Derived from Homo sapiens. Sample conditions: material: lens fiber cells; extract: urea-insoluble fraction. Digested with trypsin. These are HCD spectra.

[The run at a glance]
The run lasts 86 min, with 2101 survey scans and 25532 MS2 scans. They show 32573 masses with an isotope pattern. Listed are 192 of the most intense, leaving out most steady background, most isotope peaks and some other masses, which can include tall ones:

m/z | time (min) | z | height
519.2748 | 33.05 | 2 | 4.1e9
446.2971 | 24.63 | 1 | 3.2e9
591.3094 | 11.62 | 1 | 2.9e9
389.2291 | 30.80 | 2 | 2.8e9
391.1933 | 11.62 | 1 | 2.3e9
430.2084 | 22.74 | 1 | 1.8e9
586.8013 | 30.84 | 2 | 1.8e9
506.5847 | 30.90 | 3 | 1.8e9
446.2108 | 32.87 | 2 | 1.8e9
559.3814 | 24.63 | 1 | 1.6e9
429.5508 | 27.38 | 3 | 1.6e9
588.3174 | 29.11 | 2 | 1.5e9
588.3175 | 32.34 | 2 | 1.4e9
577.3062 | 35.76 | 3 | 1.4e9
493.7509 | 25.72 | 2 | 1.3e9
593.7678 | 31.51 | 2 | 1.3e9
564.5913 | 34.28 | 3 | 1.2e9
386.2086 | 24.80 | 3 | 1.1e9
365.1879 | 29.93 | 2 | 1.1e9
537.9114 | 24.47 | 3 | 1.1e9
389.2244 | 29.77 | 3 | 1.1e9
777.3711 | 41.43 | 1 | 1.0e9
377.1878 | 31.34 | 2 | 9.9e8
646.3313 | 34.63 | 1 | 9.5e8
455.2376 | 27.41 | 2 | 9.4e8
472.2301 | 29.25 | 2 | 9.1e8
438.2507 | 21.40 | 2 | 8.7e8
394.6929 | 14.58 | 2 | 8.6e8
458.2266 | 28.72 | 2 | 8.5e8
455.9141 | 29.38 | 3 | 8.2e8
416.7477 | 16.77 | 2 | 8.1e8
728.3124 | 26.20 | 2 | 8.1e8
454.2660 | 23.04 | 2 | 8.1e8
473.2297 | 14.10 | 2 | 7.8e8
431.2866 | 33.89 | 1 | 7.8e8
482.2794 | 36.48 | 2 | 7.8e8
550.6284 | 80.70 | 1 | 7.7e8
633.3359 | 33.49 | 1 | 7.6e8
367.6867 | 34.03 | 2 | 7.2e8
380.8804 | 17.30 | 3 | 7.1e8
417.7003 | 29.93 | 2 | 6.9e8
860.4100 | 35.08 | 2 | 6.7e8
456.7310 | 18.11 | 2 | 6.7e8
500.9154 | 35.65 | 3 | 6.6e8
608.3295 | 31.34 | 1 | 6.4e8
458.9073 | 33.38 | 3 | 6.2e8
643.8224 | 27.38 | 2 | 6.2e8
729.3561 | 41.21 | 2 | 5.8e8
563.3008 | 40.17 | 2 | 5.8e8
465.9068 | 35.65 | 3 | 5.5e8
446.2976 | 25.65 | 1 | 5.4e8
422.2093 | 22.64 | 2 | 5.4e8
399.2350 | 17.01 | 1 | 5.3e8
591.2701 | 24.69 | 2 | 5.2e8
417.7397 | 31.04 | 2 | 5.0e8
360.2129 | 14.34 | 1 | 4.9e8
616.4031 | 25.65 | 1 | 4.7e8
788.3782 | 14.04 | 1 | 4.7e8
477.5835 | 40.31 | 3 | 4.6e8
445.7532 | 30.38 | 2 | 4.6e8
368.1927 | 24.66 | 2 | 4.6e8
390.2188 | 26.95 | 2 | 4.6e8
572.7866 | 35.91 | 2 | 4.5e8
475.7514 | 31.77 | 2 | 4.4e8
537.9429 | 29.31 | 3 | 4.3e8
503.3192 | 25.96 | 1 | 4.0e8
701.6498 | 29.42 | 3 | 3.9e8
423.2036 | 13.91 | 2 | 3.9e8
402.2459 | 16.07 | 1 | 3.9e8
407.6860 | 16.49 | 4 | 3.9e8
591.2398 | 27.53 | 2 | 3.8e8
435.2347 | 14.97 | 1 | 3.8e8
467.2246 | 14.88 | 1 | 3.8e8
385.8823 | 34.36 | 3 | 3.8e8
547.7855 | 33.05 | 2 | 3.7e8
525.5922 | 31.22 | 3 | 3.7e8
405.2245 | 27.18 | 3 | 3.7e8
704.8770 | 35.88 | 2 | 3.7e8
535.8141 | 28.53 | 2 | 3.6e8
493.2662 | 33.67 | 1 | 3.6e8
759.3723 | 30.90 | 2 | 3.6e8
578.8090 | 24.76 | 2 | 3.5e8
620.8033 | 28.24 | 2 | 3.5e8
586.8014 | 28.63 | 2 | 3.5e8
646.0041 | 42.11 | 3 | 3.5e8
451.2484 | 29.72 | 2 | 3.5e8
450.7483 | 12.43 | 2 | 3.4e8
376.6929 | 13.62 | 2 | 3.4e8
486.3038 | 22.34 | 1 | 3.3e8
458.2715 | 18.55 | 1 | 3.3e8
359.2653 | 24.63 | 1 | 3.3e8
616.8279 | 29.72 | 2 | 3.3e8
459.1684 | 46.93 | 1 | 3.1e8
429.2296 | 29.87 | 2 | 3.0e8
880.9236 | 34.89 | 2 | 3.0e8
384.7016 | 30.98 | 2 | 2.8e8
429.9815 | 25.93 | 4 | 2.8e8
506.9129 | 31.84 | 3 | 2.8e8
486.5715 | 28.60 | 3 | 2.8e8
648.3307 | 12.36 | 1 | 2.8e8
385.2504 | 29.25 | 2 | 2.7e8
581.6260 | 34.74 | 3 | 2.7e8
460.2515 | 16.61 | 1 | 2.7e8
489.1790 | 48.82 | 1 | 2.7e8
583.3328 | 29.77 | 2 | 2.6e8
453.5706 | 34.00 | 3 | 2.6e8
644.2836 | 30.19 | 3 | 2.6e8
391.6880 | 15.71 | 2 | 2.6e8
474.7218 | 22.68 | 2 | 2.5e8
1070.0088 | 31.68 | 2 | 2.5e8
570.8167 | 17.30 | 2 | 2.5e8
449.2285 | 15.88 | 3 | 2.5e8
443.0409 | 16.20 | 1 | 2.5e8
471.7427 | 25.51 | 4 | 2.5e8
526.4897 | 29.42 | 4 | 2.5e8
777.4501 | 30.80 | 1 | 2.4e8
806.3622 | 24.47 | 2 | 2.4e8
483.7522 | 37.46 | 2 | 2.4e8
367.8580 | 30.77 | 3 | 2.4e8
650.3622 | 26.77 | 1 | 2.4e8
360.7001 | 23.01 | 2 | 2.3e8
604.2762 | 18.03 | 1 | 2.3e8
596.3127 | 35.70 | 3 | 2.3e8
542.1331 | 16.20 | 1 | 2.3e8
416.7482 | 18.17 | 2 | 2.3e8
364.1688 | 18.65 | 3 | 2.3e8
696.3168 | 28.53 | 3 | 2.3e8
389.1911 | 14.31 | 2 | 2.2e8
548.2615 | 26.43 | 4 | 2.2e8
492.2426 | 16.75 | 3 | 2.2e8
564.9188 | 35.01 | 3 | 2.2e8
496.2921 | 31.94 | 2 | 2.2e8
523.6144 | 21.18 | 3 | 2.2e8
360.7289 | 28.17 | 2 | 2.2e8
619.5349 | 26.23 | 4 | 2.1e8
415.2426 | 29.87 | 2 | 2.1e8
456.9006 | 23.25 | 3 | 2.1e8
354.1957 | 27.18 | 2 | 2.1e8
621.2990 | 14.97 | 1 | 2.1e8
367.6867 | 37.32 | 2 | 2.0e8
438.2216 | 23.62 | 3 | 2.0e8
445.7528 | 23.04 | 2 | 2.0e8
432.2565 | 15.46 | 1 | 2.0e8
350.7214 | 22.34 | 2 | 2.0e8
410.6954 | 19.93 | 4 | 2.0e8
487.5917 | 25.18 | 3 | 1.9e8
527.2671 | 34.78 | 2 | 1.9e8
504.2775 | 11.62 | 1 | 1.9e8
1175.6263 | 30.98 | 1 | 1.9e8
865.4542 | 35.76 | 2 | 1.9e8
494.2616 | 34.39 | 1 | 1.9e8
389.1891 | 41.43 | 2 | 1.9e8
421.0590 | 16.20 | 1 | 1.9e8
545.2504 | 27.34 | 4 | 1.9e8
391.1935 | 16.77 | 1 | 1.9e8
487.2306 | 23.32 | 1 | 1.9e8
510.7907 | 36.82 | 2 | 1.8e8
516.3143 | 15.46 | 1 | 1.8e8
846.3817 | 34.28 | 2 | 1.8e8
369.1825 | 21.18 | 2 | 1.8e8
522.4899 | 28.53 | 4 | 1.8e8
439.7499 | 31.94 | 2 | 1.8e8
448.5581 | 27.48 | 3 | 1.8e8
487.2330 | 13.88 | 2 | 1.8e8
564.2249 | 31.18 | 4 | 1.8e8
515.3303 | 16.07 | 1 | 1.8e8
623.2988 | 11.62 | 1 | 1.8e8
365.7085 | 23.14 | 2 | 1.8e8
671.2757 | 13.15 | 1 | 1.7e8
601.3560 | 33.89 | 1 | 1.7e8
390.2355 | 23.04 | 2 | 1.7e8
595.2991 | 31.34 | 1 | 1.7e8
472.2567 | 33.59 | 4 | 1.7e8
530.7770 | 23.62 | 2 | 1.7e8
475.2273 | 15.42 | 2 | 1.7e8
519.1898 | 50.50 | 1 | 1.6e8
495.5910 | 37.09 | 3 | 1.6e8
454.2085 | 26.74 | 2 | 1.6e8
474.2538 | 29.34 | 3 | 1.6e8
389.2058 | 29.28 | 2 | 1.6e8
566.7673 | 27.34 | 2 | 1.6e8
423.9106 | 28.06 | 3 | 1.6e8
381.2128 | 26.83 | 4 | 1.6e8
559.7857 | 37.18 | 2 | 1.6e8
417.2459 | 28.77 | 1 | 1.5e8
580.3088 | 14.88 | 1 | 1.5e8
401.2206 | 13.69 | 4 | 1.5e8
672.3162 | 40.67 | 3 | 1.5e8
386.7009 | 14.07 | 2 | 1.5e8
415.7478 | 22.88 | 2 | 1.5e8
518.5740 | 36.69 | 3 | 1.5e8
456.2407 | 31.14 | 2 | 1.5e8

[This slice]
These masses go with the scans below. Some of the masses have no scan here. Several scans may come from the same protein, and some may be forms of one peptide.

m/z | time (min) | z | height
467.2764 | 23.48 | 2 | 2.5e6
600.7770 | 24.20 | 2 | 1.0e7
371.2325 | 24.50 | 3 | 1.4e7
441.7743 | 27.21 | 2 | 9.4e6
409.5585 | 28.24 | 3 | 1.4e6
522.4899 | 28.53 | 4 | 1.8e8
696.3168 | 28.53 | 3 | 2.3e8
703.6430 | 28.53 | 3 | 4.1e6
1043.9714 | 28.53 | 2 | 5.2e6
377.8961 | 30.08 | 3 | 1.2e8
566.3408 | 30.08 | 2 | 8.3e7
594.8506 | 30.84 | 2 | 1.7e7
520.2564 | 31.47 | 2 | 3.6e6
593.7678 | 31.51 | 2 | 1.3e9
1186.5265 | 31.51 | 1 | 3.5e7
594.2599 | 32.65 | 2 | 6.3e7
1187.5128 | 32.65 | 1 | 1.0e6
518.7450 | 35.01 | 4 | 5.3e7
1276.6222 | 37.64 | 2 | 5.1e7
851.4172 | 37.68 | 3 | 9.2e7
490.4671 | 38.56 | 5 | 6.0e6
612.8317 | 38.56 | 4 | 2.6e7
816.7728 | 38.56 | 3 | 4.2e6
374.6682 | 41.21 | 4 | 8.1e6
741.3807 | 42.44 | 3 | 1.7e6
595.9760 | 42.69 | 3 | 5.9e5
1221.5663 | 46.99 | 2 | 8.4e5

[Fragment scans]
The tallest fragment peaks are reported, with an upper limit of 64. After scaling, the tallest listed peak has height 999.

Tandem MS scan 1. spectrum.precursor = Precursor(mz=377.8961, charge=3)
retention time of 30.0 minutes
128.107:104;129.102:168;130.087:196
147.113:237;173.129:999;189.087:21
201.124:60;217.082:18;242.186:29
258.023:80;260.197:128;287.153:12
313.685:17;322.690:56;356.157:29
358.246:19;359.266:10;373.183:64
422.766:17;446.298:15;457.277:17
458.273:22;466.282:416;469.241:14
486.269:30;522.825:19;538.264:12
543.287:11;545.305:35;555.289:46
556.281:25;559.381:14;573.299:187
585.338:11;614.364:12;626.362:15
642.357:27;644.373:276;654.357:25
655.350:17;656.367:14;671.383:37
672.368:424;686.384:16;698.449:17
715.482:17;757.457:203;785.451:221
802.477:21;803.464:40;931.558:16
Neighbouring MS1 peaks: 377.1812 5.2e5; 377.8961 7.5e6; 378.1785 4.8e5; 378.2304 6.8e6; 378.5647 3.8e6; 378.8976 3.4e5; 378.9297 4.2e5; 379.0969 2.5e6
Annotated peaks:
m/z 147.113: y1 +K
m/z 260.197: y2 +L
m/z 359.266: y3 +V
m/z 446.298: y4 +S
m/z 559.381: y5 +L
m/z 715.482: y6 +R
m/z 358.246: y6²⁺
m/z 422.766: y7²⁺ +E
m/z 931.558: y8 +S
m/z 466.282: y8²⁺
m/z 522.825: y9²⁺ +I
m/z 201.124: b2 +SI
m/z 573.299: b5 +SER
m/z 287.153: b5²⁺
m/z 686.384: b6 +L
m/z 129.102: y1-H2O
m/z 130.087: y1-NH3
m/z 242.186: y2-H2O
m/z 457.277: y8-H2O²⁺
m/z 555.289: b5-H2O
m/z 173.129: a2
m/z 545.305: a5
m/z 189.087: int(SE-CO)
m/z 217.082: int(SE)
m/z 373.183: int(SER)
m/z 486.269: int(ISER)
Best hit: SISERLSVLK
How sure: 0.99

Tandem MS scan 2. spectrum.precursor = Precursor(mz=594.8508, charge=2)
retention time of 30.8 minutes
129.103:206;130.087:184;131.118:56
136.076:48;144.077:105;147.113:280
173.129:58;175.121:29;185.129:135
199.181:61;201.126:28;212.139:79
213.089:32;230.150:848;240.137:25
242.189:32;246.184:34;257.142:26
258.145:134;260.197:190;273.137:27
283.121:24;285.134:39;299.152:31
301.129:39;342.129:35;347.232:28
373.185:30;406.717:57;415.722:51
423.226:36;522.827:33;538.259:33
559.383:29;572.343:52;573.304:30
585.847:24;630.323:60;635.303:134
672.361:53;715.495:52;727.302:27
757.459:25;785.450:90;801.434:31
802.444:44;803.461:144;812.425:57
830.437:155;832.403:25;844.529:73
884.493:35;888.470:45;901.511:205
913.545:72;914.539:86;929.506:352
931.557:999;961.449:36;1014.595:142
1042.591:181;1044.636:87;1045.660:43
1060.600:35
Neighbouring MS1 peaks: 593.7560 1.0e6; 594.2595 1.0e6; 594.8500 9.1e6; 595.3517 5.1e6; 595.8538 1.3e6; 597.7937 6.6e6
Compared with scan 1, this peptide measures about 57.02 Da heavier. Recurring here: scan 1's y1, y2, y5, y8 and y9²⁺. Shifted by that mass: that scan's b2 to 258.145, b5 to 630.323.
Annotated peaks:
m/z 147.113: y1 +K
m/z 260.197: y2 +L
m/z 559.383: y5 +LSV
m/z 844.529: y7 +ER
m/z 931.557: y8 +S
m/z 1044.636: y9 +I
m/z 522.827: y9²⁺
m/z 258.145: b2 +[Carbamidomethyl]-SI
m/z 630.323: b5 +SER
m/z 830.437: b7 +LS
m/z 415.722: b7²⁺
m/z 929.506: b8 +V
m/z 1042.591: b9 +L
m/z 129.103: y1-H2O
m/z 130.087: y1-NH3
m/z 242.189: y2-H2O
m/z 913.545: y8-H2O
m/z 914.539: y8-NH3
m/z 240.137: b2-H2O
m/z 812.425: b7-H2O
m/z 406.717: b7-H2O²⁺
m/z 230.150: a2
m/z 802.444: a7
m/z 901.511: a8
m/z 1014.595: a9
m/z 585.847: precursor-H2O²⁺
m/z 373.185: int(SER)
Best hit: [Carbamidomethyl]-SISERLSVLK
How sure: 0.80
Competing matches: something unlisted 0.20

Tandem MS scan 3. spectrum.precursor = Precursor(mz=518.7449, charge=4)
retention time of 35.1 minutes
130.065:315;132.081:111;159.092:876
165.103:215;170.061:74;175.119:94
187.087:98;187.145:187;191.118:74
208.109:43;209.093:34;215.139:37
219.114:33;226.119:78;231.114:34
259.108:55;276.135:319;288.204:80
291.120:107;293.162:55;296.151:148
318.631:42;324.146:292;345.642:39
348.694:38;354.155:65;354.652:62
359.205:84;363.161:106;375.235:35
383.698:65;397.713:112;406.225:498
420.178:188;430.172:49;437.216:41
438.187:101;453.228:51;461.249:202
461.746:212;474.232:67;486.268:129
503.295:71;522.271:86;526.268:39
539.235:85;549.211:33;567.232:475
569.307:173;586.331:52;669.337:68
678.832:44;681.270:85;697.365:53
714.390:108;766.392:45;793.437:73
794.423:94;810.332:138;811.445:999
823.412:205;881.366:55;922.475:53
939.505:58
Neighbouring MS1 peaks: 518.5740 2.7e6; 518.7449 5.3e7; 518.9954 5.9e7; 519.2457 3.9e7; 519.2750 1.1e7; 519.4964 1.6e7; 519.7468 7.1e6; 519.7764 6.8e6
Annotated peaks: none made
Best hit: unassigned

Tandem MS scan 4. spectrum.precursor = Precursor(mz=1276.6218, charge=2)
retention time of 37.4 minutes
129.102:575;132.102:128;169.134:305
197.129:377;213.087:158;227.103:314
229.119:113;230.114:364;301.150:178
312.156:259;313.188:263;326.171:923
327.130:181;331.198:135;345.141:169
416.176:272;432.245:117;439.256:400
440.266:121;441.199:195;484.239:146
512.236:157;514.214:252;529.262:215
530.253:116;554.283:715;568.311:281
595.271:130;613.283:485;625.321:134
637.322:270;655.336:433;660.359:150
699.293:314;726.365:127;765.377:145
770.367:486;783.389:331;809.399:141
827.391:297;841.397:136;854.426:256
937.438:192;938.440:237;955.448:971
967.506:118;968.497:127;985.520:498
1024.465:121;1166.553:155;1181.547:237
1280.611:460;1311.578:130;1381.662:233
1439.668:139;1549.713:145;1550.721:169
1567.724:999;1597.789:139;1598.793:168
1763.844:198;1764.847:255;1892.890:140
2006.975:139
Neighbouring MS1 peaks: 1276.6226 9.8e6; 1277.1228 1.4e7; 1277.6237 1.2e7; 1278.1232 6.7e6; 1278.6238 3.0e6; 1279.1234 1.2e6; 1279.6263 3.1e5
Annotated peaks:
m/z 132.102: y1 +L
m/z 331.198: y3 +QA
m/z 432.245: y4 +T
m/z 660.359: y6 +LN[Deamidated]
m/z 985.520: y9 +PVE
m/z 1597.789: y15
m/z 568.311: b6
m/z 655.336: b7 +S
m/z 770.367: b8 +N[Deamidated]
m/z 827.391: b9 +G
m/z 955.448: b10 +Q
m/z 1181.547: b12 +PE
m/z 1280.611: b13 +V
m/z 1381.662: b14 +T
m/z 1567.724: b16 +GE
m/z 1763.844: b18 +PV
m/z 1892.890: b19 +E
m/z 313.188: y3-H2O
m/z 529.262: y5-H2O
m/z 967.506: y9-H2O
m/z 968.497: y9-NH3
m/z 937.438: b10-H2O
m/z 1549.713: b16-H2O
m/z 1166.553: b23-H2O²⁺
m/z 169.134: int(PV-CO)
m/z 197.129: int(PV)
m/z 213.087: int(PD)
m/z 227.103: int(PE)
m/z 229.119: int(EV)
m/z 230.114: int(TQ)
m/z 301.150: int(TQA)
m/z 312.156: int(PDV)
m/z 326.171: int(PEV)
m/z 327.130: int(N[Deamidated]TQ-H2O)
m/z 345.141: int(N[Deamidated]TQ)
m/z 416.176: int(N[Deamidated]TQA)
m/z 439.256: int(PVEL)
m/z 484.239: int(PEVTG)
m/z 514.214: int(PDVSN[Deamidated])
m/z 554.283: int(PVELN[Deamidated])
m/z 613.283: int(PEVTGE)
m/z 1550.721: b16-H2O 13C
m/z 1598.793: y15 13C
m/z 1764.847: b18 13C
Best hit: GAKPDVSN[Deamidated]GQPEVTGEPVELN[Deamidated]TQAL
How sure: 0.99

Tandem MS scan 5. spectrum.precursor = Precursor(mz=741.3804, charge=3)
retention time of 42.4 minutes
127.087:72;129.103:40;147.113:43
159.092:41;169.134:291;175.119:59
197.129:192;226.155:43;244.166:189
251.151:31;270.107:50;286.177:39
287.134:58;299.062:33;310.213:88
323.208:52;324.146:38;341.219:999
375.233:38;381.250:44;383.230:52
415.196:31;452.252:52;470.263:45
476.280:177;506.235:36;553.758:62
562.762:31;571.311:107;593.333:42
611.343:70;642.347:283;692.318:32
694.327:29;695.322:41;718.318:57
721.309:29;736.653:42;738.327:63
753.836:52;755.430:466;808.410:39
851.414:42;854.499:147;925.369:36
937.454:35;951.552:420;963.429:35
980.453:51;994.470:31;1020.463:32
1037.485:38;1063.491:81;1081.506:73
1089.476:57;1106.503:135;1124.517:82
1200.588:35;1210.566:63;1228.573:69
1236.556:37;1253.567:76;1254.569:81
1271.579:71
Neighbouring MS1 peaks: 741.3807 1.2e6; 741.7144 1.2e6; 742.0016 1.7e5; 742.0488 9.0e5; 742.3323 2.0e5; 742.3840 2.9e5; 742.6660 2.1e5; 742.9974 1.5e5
Annotated peaks:
m/z 147.113: y1 +K
m/z 244.166: y2 +P
m/z 341.219: y3 +P
m/z 470.263: y4 +E
m/z 571.311: y5 +T
m/z 642.347: y6 +A
m/z 755.430: y7 +L
m/z 854.499: y8 +V
m/z 951.552: y9 +P
m/z 476.280: y9²⁺
m/z 593.333: y11²⁺ +SF
m/z 287.134: b2 +DK[Carbamyl]
m/z 415.196: b3 +Q
m/z 738.327: b5 +WH
m/z 851.414: b6 +L
m/z 980.453: b7 +E
m/z 1037.485: b8 +G
m/z 1124.517: b9 +S
m/z 562.762: b9²⁺
m/z 1271.579: b10 +F
m/z 129.103: y1-H2O
m/z 226.155: y2-H2O
m/z 323.208: y3-H2O
m/z 452.252: y4-H2O
m/z 270.107: b2-NH3
m/z 721.309: b5-NH3
m/z 963.429: b7-NH3
m/z 1020.463: b8-NH3
m/z 1106.503: b9-H2O
m/z 553.758: b9-H2O²⁺
m/z 1253.567: b10-H2O
m/z 1254.569: b10-NH3
m/z 169.134: int(PV-CO)
m/z 197.129: int(PV)
m/z 251.151: int(HL)
m/z 286.177: int(LAT)
m/z 310.213: int(PVL)
m/z 324.146: int(WH)
m/z 381.250: int(PVLA)
m/z 611.343: int(PVLATE)
m/z 159.092: immonium W
Best hit: DK[Carbamyl]QWHLEGSFPVLATEPPK
How sure: 0.85
Competing matches: [Carbamyl]-DKQWHLEGSFPVLATEPPK 0.05

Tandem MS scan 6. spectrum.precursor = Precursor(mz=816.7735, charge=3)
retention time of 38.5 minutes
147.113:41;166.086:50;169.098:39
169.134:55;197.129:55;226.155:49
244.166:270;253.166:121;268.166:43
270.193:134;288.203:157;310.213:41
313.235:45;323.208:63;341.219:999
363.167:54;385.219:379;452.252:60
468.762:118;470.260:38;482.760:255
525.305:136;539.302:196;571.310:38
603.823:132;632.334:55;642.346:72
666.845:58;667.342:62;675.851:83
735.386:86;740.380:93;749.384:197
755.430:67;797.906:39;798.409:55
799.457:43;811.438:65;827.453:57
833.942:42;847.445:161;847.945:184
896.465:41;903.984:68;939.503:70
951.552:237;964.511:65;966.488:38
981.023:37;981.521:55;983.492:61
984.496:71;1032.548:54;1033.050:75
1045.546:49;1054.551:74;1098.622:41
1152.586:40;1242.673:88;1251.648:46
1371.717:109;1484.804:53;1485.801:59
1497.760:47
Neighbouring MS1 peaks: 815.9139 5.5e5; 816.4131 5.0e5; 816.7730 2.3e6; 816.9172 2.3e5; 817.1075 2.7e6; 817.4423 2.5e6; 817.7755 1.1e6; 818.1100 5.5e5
Compared with scan 5, the neutral mass is about 226.18 Da heavier. Recurring here: scan 5's y1, y2, y3, y4, y5, y6, y7 and y9. Moved by the same mass, divided by the ion's charge: scan 5's b5 to 964.511 (b7 here), b9²⁺ to 675.851 (b11²⁺ here), b10 to 1497.760 (b12 here).
Annotated peaks:
m/z 147.113: y1 +K
m/z 244.166: y2 +P
m/z 341.219: y3 +P
m/z 470.260: y4 +E
m/z 571.310: y5 +T
m/z 642.346: y6 +A
m/z 755.430: y7 +L
m/z 951.552: y9 +PV
m/z 1098.622: y10 +F
m/z 1242.673: y12 +GS
m/z 1371.717: y13 +E
m/z 1484.804: y14 +L
m/z 811.438: y15²⁺ +H
m/z 1032.548: y18²⁺ +KQW
m/z 270.193: b2 +LR
m/z 385.219: b3 +D
m/z 827.453: b6 +KQW
m/z 964.511: b7 +H
m/z 482.760: b7²⁺
m/z 539.302: b8²⁺ +L
m/z 603.823: b9²⁺ +E
m/z 632.334: b10²⁺ +G
m/z 675.851: b11²⁺ +S
m/z 1497.760: b12 +F
m/z 749.384: b12²⁺
m/z 797.906: b13²⁺ +P
m/z 847.445: b14²⁺ +V
m/z 903.984: b15²⁺ +L
m/z 939.503: b16²⁺ +A
m/z 1054.551: b18²⁺ +TE
m/z 226.155: y2-H2O
m/z 323.208: y3-H2O
m/z 452.252: y4-H2O
m/z 253.166: b2-NH3
m/z 666.845: b11-H2O²⁺
m/z 667.342: b11-NH3²⁺
m/z 740.380: b12-H2O²⁺
m/z 981.023: b17-H2O²⁺
m/z 981.521: b17-NH3²⁺
m/z 1045.546: b18-H2O²⁺
m/z 799.457: a6
m/z 169.134: int(PV-CO)
m/z 197.129: int(PV)
m/z 310.213: int(PVL)
m/z 798.409: b13²⁺ 13C
m/z 847.945: b14²⁺ 13C
m/z 1033.050: y18²⁺ 13C
m/z 1485.801: y14 13C
Best hit: LRDKQWHLEGSFPVLATEPPK
How sure: 0.99

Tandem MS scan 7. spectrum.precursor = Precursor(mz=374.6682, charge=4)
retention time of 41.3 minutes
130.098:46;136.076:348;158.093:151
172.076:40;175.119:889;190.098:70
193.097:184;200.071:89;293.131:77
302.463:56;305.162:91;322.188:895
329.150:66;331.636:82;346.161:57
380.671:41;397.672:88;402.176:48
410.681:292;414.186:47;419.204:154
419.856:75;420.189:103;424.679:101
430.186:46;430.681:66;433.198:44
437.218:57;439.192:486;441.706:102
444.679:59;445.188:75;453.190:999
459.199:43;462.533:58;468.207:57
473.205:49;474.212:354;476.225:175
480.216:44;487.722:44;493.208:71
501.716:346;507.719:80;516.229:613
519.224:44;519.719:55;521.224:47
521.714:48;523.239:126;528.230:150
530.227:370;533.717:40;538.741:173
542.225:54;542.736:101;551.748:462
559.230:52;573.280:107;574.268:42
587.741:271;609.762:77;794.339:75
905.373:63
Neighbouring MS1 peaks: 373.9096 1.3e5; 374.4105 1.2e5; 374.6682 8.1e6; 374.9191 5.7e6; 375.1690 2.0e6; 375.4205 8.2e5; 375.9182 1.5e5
Annotated peaks:
m/z 175.119: y1 +R
m/z 322.188: y2 +F
m/z 437.218: y3 +D
m/z 905.373: b7
m/z 158.093: y1-NH3
m/z 305.162: y2-NH3
m/z 419.204: y3-H2O
m/z 420.189: y3-NH3
m/z 476.225: y4-H2O
m/z 573.280: y5-H2O
m/z 193.097: a2
m/z 136.076: immonium Y
Best hit: GYQYLLEPGDFR with a calcium ion in place of two protons (+37.947 Da); the site is not settled
How sure: 0.40
Competing matches: something unlisted 0.60

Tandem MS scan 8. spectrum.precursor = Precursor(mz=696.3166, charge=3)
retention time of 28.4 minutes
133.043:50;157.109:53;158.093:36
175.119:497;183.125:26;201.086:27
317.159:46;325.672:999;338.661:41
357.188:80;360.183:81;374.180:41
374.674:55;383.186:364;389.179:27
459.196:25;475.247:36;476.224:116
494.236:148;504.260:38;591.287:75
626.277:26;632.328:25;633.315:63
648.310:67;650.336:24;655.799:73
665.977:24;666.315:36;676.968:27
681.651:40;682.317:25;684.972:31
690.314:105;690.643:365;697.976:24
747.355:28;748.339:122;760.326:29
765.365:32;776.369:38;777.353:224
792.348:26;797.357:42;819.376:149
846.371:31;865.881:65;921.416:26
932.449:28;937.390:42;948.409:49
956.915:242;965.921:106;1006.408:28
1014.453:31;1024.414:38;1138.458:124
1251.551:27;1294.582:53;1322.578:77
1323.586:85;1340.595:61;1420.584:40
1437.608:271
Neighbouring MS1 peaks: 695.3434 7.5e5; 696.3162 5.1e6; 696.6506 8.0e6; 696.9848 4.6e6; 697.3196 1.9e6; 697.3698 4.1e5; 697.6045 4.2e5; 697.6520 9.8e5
Annotated peaks:
m/z 175.119: y1 +R
m/z 494.236: y4 +GFD
m/z 650.336: y5 +R
m/z 325.672: y5²⁺
m/z 765.365: y6 +D
m/z 383.186: y6²⁺
m/z 475.247: y8²⁺ +LA
m/z 655.799: y11²⁺ +C[Carbamidomethyl]SN
m/z 792.348: y14²⁺ +SGE
m/z 865.881: y15²⁺ +F
m/z 965.921: y17²⁺ +AE
m/z 357.188: b3 +RAE
m/z 504.260: b4 +F
m/z 591.287: b5 +S
m/z 648.310: b6 +G
m/z 777.353: b7 +E
m/z 389.179: b7²⁺
m/z 937.390: b8 +C[Carbamidomethyl]
m/z 1024.414: b9 +S
m/z 1138.458: b10 +N
m/z 1251.551: b11 +L
m/z 626.277: b11²⁺
m/z 1322.578: b12 +A
m/z 1437.608: b13 +D
m/z 797.357: b14²⁺ +R
m/z 956.915: b17²⁺ +GFD
m/z 157.109: y1-H2O
m/z 158.093: y1-NH3
m/z 476.224: y4-H2O
m/z 632.328: y5-H2O
m/z 633.315: y5-NH3
m/z 317.159: y5-NH3²⁺
m/z 747.355: y6-H2O
m/z 748.339: y6-NH3
m/z 374.180: y6-H2O²⁺
m/z 374.674: y6-NH3²⁺
m/z 819.376: y7-NH3
m/z 760.326: b7-NH3
m/z 1006.408: b9-H2O
m/z 1420.584: b13-NH3
m/z 948.409: b17-NH3²⁺
m/z 1294.582: a12
m/z 690.314: precursor-H2O³⁺
m/z 690.643: precursor-NH3³⁺
m/z 201.086: int(AE)
m/z 133.043: immonium C(cam)
m/z 1323.586: b12 13C
Best hit: RAEFSGEC[Carbamidomethyl]SNLADRGFDR
How sure: 0.99

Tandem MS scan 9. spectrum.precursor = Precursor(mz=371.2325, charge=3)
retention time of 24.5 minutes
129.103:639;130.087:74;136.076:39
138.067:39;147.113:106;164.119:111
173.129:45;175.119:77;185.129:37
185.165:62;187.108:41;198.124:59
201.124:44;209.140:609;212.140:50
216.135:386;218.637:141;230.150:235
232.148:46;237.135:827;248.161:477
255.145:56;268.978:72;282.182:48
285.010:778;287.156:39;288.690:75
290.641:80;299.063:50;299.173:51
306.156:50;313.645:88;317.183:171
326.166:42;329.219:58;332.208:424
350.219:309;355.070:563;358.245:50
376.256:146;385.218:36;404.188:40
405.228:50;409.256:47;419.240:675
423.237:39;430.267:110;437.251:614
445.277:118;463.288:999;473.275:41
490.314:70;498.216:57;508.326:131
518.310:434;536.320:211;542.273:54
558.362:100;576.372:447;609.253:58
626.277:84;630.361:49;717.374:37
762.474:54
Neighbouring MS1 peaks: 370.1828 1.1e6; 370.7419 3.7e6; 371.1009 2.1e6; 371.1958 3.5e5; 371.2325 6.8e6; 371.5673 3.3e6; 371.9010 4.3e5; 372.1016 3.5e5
Annotated peaks:
m/z 147.113: y1 +K
m/z 248.161: y2 +T
m/z 376.256: y3 +K
m/z 463.288: y4 +S
m/z 232.148: y4²⁺
m/z 576.372: y5 +L
m/z 288.690: y5²⁺
m/z 762.474: y7 +SV
m/z 237.135: b2 +HV
m/z 350.219: b3 +L
m/z 437.251: b4 +S
m/z 536.320: b5 +V
m/z 129.103: y1-H2O
m/z 130.087: y1-NH3
m/z 230.150: y2-H2O
m/z 358.245: y3-H2O
m/z 445.277: y4-H2O
m/z 558.362: y5-H2O
m/z 329.219: y6-H2O²⁺
m/z 332.208: b3-H2O
m/z 419.240: b4-H2O
m/z 518.310: b5-H2O
m/z 209.140: a2
m/z 409.256: a4
m/z 508.326: a5
m/z 173.129: int(LS-CO)
m/z 187.108: int(SV)
m/z 198.124: int(SK-H2O)
m/z 201.124: int(LS)
m/z 216.135: int(SK)
m/z 299.173: int(SKT-H2O)
m/z 317.183: int(SKT)
m/z 430.267: int(LSKT)
Best hit: HVLSVLSKTK
How sure: 0.99

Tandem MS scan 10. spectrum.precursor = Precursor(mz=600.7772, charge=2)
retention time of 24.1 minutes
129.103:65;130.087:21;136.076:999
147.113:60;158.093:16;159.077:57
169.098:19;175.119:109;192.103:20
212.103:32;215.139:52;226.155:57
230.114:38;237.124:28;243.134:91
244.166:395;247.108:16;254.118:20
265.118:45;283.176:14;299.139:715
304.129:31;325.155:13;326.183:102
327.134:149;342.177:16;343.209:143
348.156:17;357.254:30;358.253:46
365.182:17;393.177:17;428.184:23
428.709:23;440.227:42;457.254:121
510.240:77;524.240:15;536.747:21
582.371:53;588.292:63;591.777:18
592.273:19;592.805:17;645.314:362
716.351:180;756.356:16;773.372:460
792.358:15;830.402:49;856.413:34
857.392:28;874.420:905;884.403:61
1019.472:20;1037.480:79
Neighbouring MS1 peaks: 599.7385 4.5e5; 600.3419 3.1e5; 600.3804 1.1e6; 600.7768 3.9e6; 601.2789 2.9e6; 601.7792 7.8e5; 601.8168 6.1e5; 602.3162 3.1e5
Annotated peaks:
m/z 175.119: y1 +R
m/z 343.209: y3 +PA
m/z 457.254: y4 +N
m/z 588.292: y5 +M
m/z 645.314: y6 +G
m/z 716.351: y7 +A
m/z 773.372: y8 +G
m/z 874.420: y9 +T
m/z 1037.480: y10 +Y
m/z 327.134: b2 +YY
m/z 428.184: b3 +T
m/z 158.093: y1-NH3
m/z 326.183: y3-NH3
m/z 440.227: y4-NH3
m/z 856.413: y9-H2O
m/z 857.392: y9-NH3
m/z 428.709: y9-H2O²⁺
m/z 1019.472: y10-H2O
m/z 510.240: y10-H2O²⁺
m/z 299.139: a2
m/z 591.777: precursor-H2O²⁺
m/z 159.077: int(TG)
m/z 169.098: int(PA)
m/z 212.103: int(NP)
m/z 230.114: int(TGA)
m/z 237.124: int(YT-CO)
m/z 247.108: int(YT-H2O)
m/z 265.118: int(YT)
m/z 393.177: int(YTGA)
m/z 136.076: immonium Y
Best hit: YYTGAGMNPAR
How sure: 0.99

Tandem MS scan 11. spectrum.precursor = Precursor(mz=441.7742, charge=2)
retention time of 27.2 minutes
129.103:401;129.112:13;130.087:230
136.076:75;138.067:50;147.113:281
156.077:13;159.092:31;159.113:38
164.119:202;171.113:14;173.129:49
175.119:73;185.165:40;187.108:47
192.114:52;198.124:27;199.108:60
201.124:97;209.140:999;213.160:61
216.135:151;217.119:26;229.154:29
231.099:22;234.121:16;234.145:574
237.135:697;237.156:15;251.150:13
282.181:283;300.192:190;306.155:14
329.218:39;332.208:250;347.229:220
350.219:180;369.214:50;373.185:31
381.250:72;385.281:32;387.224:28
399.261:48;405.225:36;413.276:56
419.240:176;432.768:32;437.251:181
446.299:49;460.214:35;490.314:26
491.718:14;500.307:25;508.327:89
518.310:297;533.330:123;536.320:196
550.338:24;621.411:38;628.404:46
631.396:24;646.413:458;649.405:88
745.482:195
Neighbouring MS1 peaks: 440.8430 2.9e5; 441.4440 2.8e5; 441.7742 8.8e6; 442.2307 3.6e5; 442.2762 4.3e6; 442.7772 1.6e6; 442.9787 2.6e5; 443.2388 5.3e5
Relative to scan 9, the neutral mass is about 229.14 Da lighter. Shared peaks include scan 9's b2, b3, b4, b5 and y1. Shifted by that mass: that scan's y4 to 234.145 (y2 here), y5 to 347.229 (y3 here), y7 to 533.330 (y5 here).
Annotated peaks:
m/z 147.113: y1 +K
m/z 234.145: y2 +S
m/z 347.229: y3 +L
m/z 446.299: y4 +V
m/z 533.330: y5 +S
m/z 646.413: y6 +L
m/z 745.482: y7 +V
m/z 237.135: b2 +HV
m/z 350.219: b3 +L
m/z 437.251: b4 +S
m/z 536.320: b5 +V
m/z 649.405: b6 +L
m/z 129.103: y1-H2O
m/z 130.087: y1-NH3
m/z 216.135: y2-H2O
m/z 217.119: y2-NH3
m/z 329.218: y3-H2O
m/z 628.404: y6-H2O
m/z 332.208: b3-H2O
m/z 419.240: b4-H2O
m/z 518.310: b5-H2O
m/z 631.396: b6-H2O
m/z 209.140: a2
m/z 508.327: a5
m/z 621.411: a6
m/z 432.768: precursor-H2O²⁺
m/z 159.113: int(SV-CO)
m/z 173.129: int(LS-CO)
m/z 185.165: int(VL-CO)
m/z 187.108: int(SV)
m/z 201.124: int(LS)
m/z 213.160: int(VL)
m/z 282.181: int(VLS-H2O)
m/z 300.192: int(VLS)
m/z 387.224: int(SVLS)
m/z 399.261: int(VLSV)
m/z 413.276: int(LSVL)
Best hit: HVLSVLSK
How sure: 0.99

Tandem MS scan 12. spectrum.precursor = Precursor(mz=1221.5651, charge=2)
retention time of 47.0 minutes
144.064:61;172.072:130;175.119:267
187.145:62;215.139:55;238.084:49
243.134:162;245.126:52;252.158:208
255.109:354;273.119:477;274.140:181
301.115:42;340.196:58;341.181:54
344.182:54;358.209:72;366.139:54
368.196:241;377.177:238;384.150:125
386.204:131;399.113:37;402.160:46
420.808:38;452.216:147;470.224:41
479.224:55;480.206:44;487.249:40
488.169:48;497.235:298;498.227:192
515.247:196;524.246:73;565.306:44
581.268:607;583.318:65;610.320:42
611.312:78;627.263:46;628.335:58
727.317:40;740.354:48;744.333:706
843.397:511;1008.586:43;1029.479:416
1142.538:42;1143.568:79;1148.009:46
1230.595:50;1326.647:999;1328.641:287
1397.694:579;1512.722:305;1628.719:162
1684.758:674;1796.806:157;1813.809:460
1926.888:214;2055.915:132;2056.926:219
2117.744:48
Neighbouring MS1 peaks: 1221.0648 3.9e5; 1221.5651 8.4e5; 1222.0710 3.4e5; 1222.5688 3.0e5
Annotated peaks:
m/z 175.119: y1 +R
m/z 377.177: y3 +SD
m/z 524.246: y4 +F
m/z 581.268: y5 +G
m/z 744.333: y6 +Y
m/z 843.397: y7 +V
m/z 1029.479: y8 +W
m/z 1326.647: y11 +PSL
m/z 1397.694: y12 +A
m/z 1512.722: y13 +D
m/z 1684.758: y15 +GD
m/z 1813.809: y16 +Q[Deamidated]
m/z 1926.888: y17 +I
m/z 2055.915: y18 +E
m/z 172.072: b2 +GN
m/z 273.119: b3 +T
m/z 386.204: b4 +I
m/z 515.247: b5 +E
m/z 628.335: b6 +I
m/z 255.109: b3-H2O
m/z 368.196: b4-H2O
m/z 497.235: b5-H2O
m/z 498.227: b5-NH3
m/z 610.320: b6-H2O
m/z 611.312: b6-NH3
m/z 740.354: b7-NH3
m/z 245.126: a3
m/z 358.209: a4
m/z 487.249: a5
m/z 187.145: int(TI-CO)
m/z 215.139: int(TI)
m/z 243.134: int(IE)
m/z 344.182: int(TIE)
m/z 2056.926: y18 13C
Best hit: GNTIEIQ[Deamidated]GDDAPSLWVYGFSDR as its M+1 isotope
How sure: 0.90

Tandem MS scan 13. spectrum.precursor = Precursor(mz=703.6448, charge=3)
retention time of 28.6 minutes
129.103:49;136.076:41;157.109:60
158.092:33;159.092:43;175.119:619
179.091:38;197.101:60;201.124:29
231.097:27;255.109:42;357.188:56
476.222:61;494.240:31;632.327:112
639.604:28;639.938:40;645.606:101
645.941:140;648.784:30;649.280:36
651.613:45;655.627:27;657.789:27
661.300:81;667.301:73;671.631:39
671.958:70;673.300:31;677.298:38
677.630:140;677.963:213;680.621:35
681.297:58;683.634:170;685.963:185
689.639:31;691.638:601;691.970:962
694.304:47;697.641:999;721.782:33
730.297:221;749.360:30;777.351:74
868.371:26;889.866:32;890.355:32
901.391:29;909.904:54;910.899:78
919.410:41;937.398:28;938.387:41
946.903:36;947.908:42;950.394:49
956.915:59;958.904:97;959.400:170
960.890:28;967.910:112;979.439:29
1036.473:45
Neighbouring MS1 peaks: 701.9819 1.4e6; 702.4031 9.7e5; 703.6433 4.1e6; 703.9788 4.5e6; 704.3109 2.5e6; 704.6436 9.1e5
Annotated peaks:
m/z 175.119: y1 +R
m/z 494.240: y4 +GFD
m/z 651.613: y17³⁺
m/z 357.188: b3 +RAE
m/z 777.351: b7
m/z 937.398: b8 +C[Carbamidomethyl]
m/z 730.297: b13²⁺
m/z 967.910: b17²⁺
m/z 157.109: y1-H2O
m/z 158.092: y1-NH3
m/z 476.222: y4-H2O
m/z 632.327: y5-H2O
m/z 657.789: y11-H2O²⁺
m/z 868.371: y15-NH3²⁺
m/z 721.782: b13-NH3²⁺
m/z 901.391: b16-H2O²⁺
m/z 958.904: b17-H2O²⁺
m/z 959.400: b17-NH3²⁺
m/z 749.360: a7
m/z 697.641: precursor-H2O³⁺
Best hit: RAEFSGEC[Carbamidomethyl]SNLADRGFDR with a sodium ion in place of a proton (+21.982 Da); the site is not settled
How sure: 0.40
Competing matches: something unlisted 0.60

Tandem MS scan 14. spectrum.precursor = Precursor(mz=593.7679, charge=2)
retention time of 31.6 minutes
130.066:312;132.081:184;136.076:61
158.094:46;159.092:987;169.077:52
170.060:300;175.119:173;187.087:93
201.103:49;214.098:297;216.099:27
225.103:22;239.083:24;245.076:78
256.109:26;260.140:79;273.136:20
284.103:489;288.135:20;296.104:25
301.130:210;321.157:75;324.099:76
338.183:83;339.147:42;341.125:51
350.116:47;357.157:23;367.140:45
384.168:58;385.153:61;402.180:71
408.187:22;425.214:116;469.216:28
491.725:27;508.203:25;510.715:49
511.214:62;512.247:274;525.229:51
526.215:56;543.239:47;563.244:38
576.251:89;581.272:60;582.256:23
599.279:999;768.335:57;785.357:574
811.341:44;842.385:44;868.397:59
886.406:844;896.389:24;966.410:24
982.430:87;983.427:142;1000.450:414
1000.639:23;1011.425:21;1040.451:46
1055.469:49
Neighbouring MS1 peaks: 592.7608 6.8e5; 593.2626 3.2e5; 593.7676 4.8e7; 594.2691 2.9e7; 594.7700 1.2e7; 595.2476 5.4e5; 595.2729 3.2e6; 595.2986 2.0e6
Annotated peaks:
m/z 175.119: y1 +R
m/z 338.183: y2 +Y
m/z 425.214: y3 +S
m/z 512.247: y4 +S
m/z 599.279: y5 +S
m/z 785.357: y6 +W
m/z 886.406: y7 +T
m/z 1000.450: y8 +N
m/z 301.130: b2 +WN
m/z 402.180: b3 +T
m/z 158.094: y1-NH3
m/z 321.157: y2-NH3
m/z 408.187: y3-NH3
m/z 581.272: y5-H2O
m/z 582.256: y5-NH3
m/z 768.335: y6-NH3
m/z 868.397: y7-H2O
m/z 983.427: y8-NH3
m/z 491.725: y8-H2O²⁺
m/z 284.103: b2-NH3
m/z 384.168: b3-H2O
m/z 385.153: b3-NH3
m/z 273.136: a2
m/z 216.099: int(NT)
m/z 260.140: int(TW-CO)
m/z 288.135: int(TW)
m/z 136.076: immonium Y
m/z 159.092: immonium W
Best hit: WNTWSSSYR
How sure: 0.99

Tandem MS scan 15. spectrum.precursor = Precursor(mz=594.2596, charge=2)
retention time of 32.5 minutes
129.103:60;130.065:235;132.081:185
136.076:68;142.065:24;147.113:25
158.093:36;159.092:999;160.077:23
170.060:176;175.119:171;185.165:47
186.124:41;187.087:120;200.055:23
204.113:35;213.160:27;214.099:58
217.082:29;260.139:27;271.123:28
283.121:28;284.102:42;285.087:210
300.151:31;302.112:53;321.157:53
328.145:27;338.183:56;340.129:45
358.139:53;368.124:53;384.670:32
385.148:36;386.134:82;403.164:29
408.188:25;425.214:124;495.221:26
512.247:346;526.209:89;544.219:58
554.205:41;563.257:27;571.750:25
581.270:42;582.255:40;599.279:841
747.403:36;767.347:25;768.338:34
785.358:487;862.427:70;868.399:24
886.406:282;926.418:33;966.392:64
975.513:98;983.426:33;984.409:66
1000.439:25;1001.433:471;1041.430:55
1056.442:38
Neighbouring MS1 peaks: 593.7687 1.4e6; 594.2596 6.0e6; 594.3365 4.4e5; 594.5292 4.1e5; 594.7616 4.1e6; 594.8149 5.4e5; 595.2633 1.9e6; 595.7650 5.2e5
Compared with scan 14, this peptide measures about 0.98 Da heavier. Shared peaks include that scan's y1, y2, y3, y4, y5, y6 and y7. Moved by the same mass: that scan's b2 to 302.112, b3 to 403.164, y8 to 1001.433.
Annotated peaks:
m/z 175.119: y1 +R
m/z 338.183: y2 +Y
m/z 425.214: y3 +S
m/z 512.247: y4 +S
m/z 599.279: y5 +S
m/z 785.358: y6 +W
m/z 886.406: y7 +T
m/z 1001.433: y8 +N[Deamidated]
m/z 302.112: b2 +WN[Deamidated]
m/z 403.164: b3 +T
m/z 158.093: y1-NH3
m/z 321.157: y2-NH3
m/z 408.188: y3-NH3
m/z 495.221: y4-NH3
m/z 581.270: y5-H2O
m/z 582.255: y5-NH3
m/z 767.347: y6-H2O
m/z 768.338: y6-NH3
m/z 384.670: y6-NH3²⁺
m/z 868.399: y7-H2O
m/z 983.426: y8-H2O
m/z 984.409: y8-NH3
m/z 284.102: b2-H2O
m/z 285.087: b2-NH3
m/z 385.148: b3-H2O
m/z 386.134: b3-NH3
m/z 217.082: int(N[Deamidated]T)
m/z 136.076: immonium Y
m/z 159.092: immonium W
Best hit: WN[Deamidated]TWSSSYR
How sure: 0.99

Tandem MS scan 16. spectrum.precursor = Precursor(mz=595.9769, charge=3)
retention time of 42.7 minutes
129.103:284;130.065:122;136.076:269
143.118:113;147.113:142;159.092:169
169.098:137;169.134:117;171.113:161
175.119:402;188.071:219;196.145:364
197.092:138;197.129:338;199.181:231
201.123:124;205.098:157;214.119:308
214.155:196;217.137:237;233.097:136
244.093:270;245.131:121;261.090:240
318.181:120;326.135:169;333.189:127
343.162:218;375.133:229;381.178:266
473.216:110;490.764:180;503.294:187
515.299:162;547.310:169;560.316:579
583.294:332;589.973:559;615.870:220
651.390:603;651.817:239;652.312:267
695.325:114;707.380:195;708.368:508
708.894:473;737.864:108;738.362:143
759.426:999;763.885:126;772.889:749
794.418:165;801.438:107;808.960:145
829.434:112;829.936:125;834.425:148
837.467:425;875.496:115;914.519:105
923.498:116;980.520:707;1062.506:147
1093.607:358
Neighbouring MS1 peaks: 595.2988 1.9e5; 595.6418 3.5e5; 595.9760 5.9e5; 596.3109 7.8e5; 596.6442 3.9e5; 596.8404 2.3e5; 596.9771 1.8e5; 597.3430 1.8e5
Annotated peaks: none made
Best hit: unknown

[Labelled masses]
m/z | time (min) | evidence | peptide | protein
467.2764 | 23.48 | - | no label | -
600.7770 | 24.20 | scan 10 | YYTGAGMNPAR | MIP
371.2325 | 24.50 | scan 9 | HVLSVLSKTK | GSS
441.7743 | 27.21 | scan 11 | HVLSVLSK | GSS
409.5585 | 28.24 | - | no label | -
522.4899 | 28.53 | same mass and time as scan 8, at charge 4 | RAEFSGEC[Carbamidomethyl]SNLADRGFDR | CRYBB1
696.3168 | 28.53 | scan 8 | RAEFSGEC[Carbamidomethyl]SNLADRGFDR | CRYBB1
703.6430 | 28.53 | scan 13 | RAEFSGEC[Carbamidomethyl]SNLADRGFDR + a sodium ion in place of a proton (+21.982 Da) (site open) (only a guess) | CRYBB1, if the peptide is right
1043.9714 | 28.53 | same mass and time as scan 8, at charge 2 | RAEFSGEC[Carbamidomethyl]SNLADRGFDR | CRYBB1
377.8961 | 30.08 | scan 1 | SISERLSVLK | MIP
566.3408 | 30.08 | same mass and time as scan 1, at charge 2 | SISERLSVLK | MIP
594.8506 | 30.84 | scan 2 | [Carbamidomethyl]-SISERLSVLK (uncertain) | MIP, if the peptide is right
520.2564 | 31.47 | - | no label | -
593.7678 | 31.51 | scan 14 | WNTWSSSYR | CRYBB1
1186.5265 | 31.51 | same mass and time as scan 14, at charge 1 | WNTWSSSYR | CRYBB1
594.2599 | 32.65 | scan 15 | WN[Deamidated]TWSSSYR | CRYBB1
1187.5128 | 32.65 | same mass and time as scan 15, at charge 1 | WN[Deamidated]TWSSSYR | CRYBB1
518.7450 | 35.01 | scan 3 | no label | -
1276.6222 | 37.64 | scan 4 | GAKPDVSN[Deamidated]GQPEVTGEPVELN[Deamidated]TQAL | MIP
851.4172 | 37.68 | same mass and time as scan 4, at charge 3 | GAKPDVSN[Deamidated]GQPEVTGEPVELN[Deamidated]TQAL | MIP
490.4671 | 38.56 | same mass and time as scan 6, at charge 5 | LRDKQWHLEGSFPVLATEPPK | CRYBB1
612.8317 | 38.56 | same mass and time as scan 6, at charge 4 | LRDKQWHLEGSFPVLATEPPK | CRYBB1
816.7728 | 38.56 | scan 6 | LRDKQWHLEGSFPVLATEPPK | CRYBB1
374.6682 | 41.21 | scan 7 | GYQYLLEPGDFR + a calcium ion in place of two protons (+37.947 Da) (site open) (only a guess) | CRYBB1, if the peptide is right
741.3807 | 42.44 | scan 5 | DK[Carbamyl]QWHLEGSFPVLATEPPK (site uncertain) | CRYBB1
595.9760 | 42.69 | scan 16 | no label | -
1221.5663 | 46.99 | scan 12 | GNTIEIQ[Deamidated]GDDAPSLWVYGFSDR as its M+1 isotope | CRYBB1

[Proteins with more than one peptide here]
- Scans 1, 4 and 10: 3 peptides of Lens fiber major intrinsic protein (MIP, P30301). These scans cover residues 177-187 and 229-263 of its 263 residues. Scan 2 may belong here too.
- Scans 5, 6, 8, 12, 14 and 15: 5 peptides of Beta-crystallin B1 (CRYBB1, P53674). These scans cover residues 73-90, 124-132, 161-182 and 232-252 of its 252 residues. Scans 7 and 13 may belong here too.
- Scans 9 and 11: 2 peptides of Glutathione synthetase (GSS, P48637). These scans cover residues 165-174 of its 474 residues.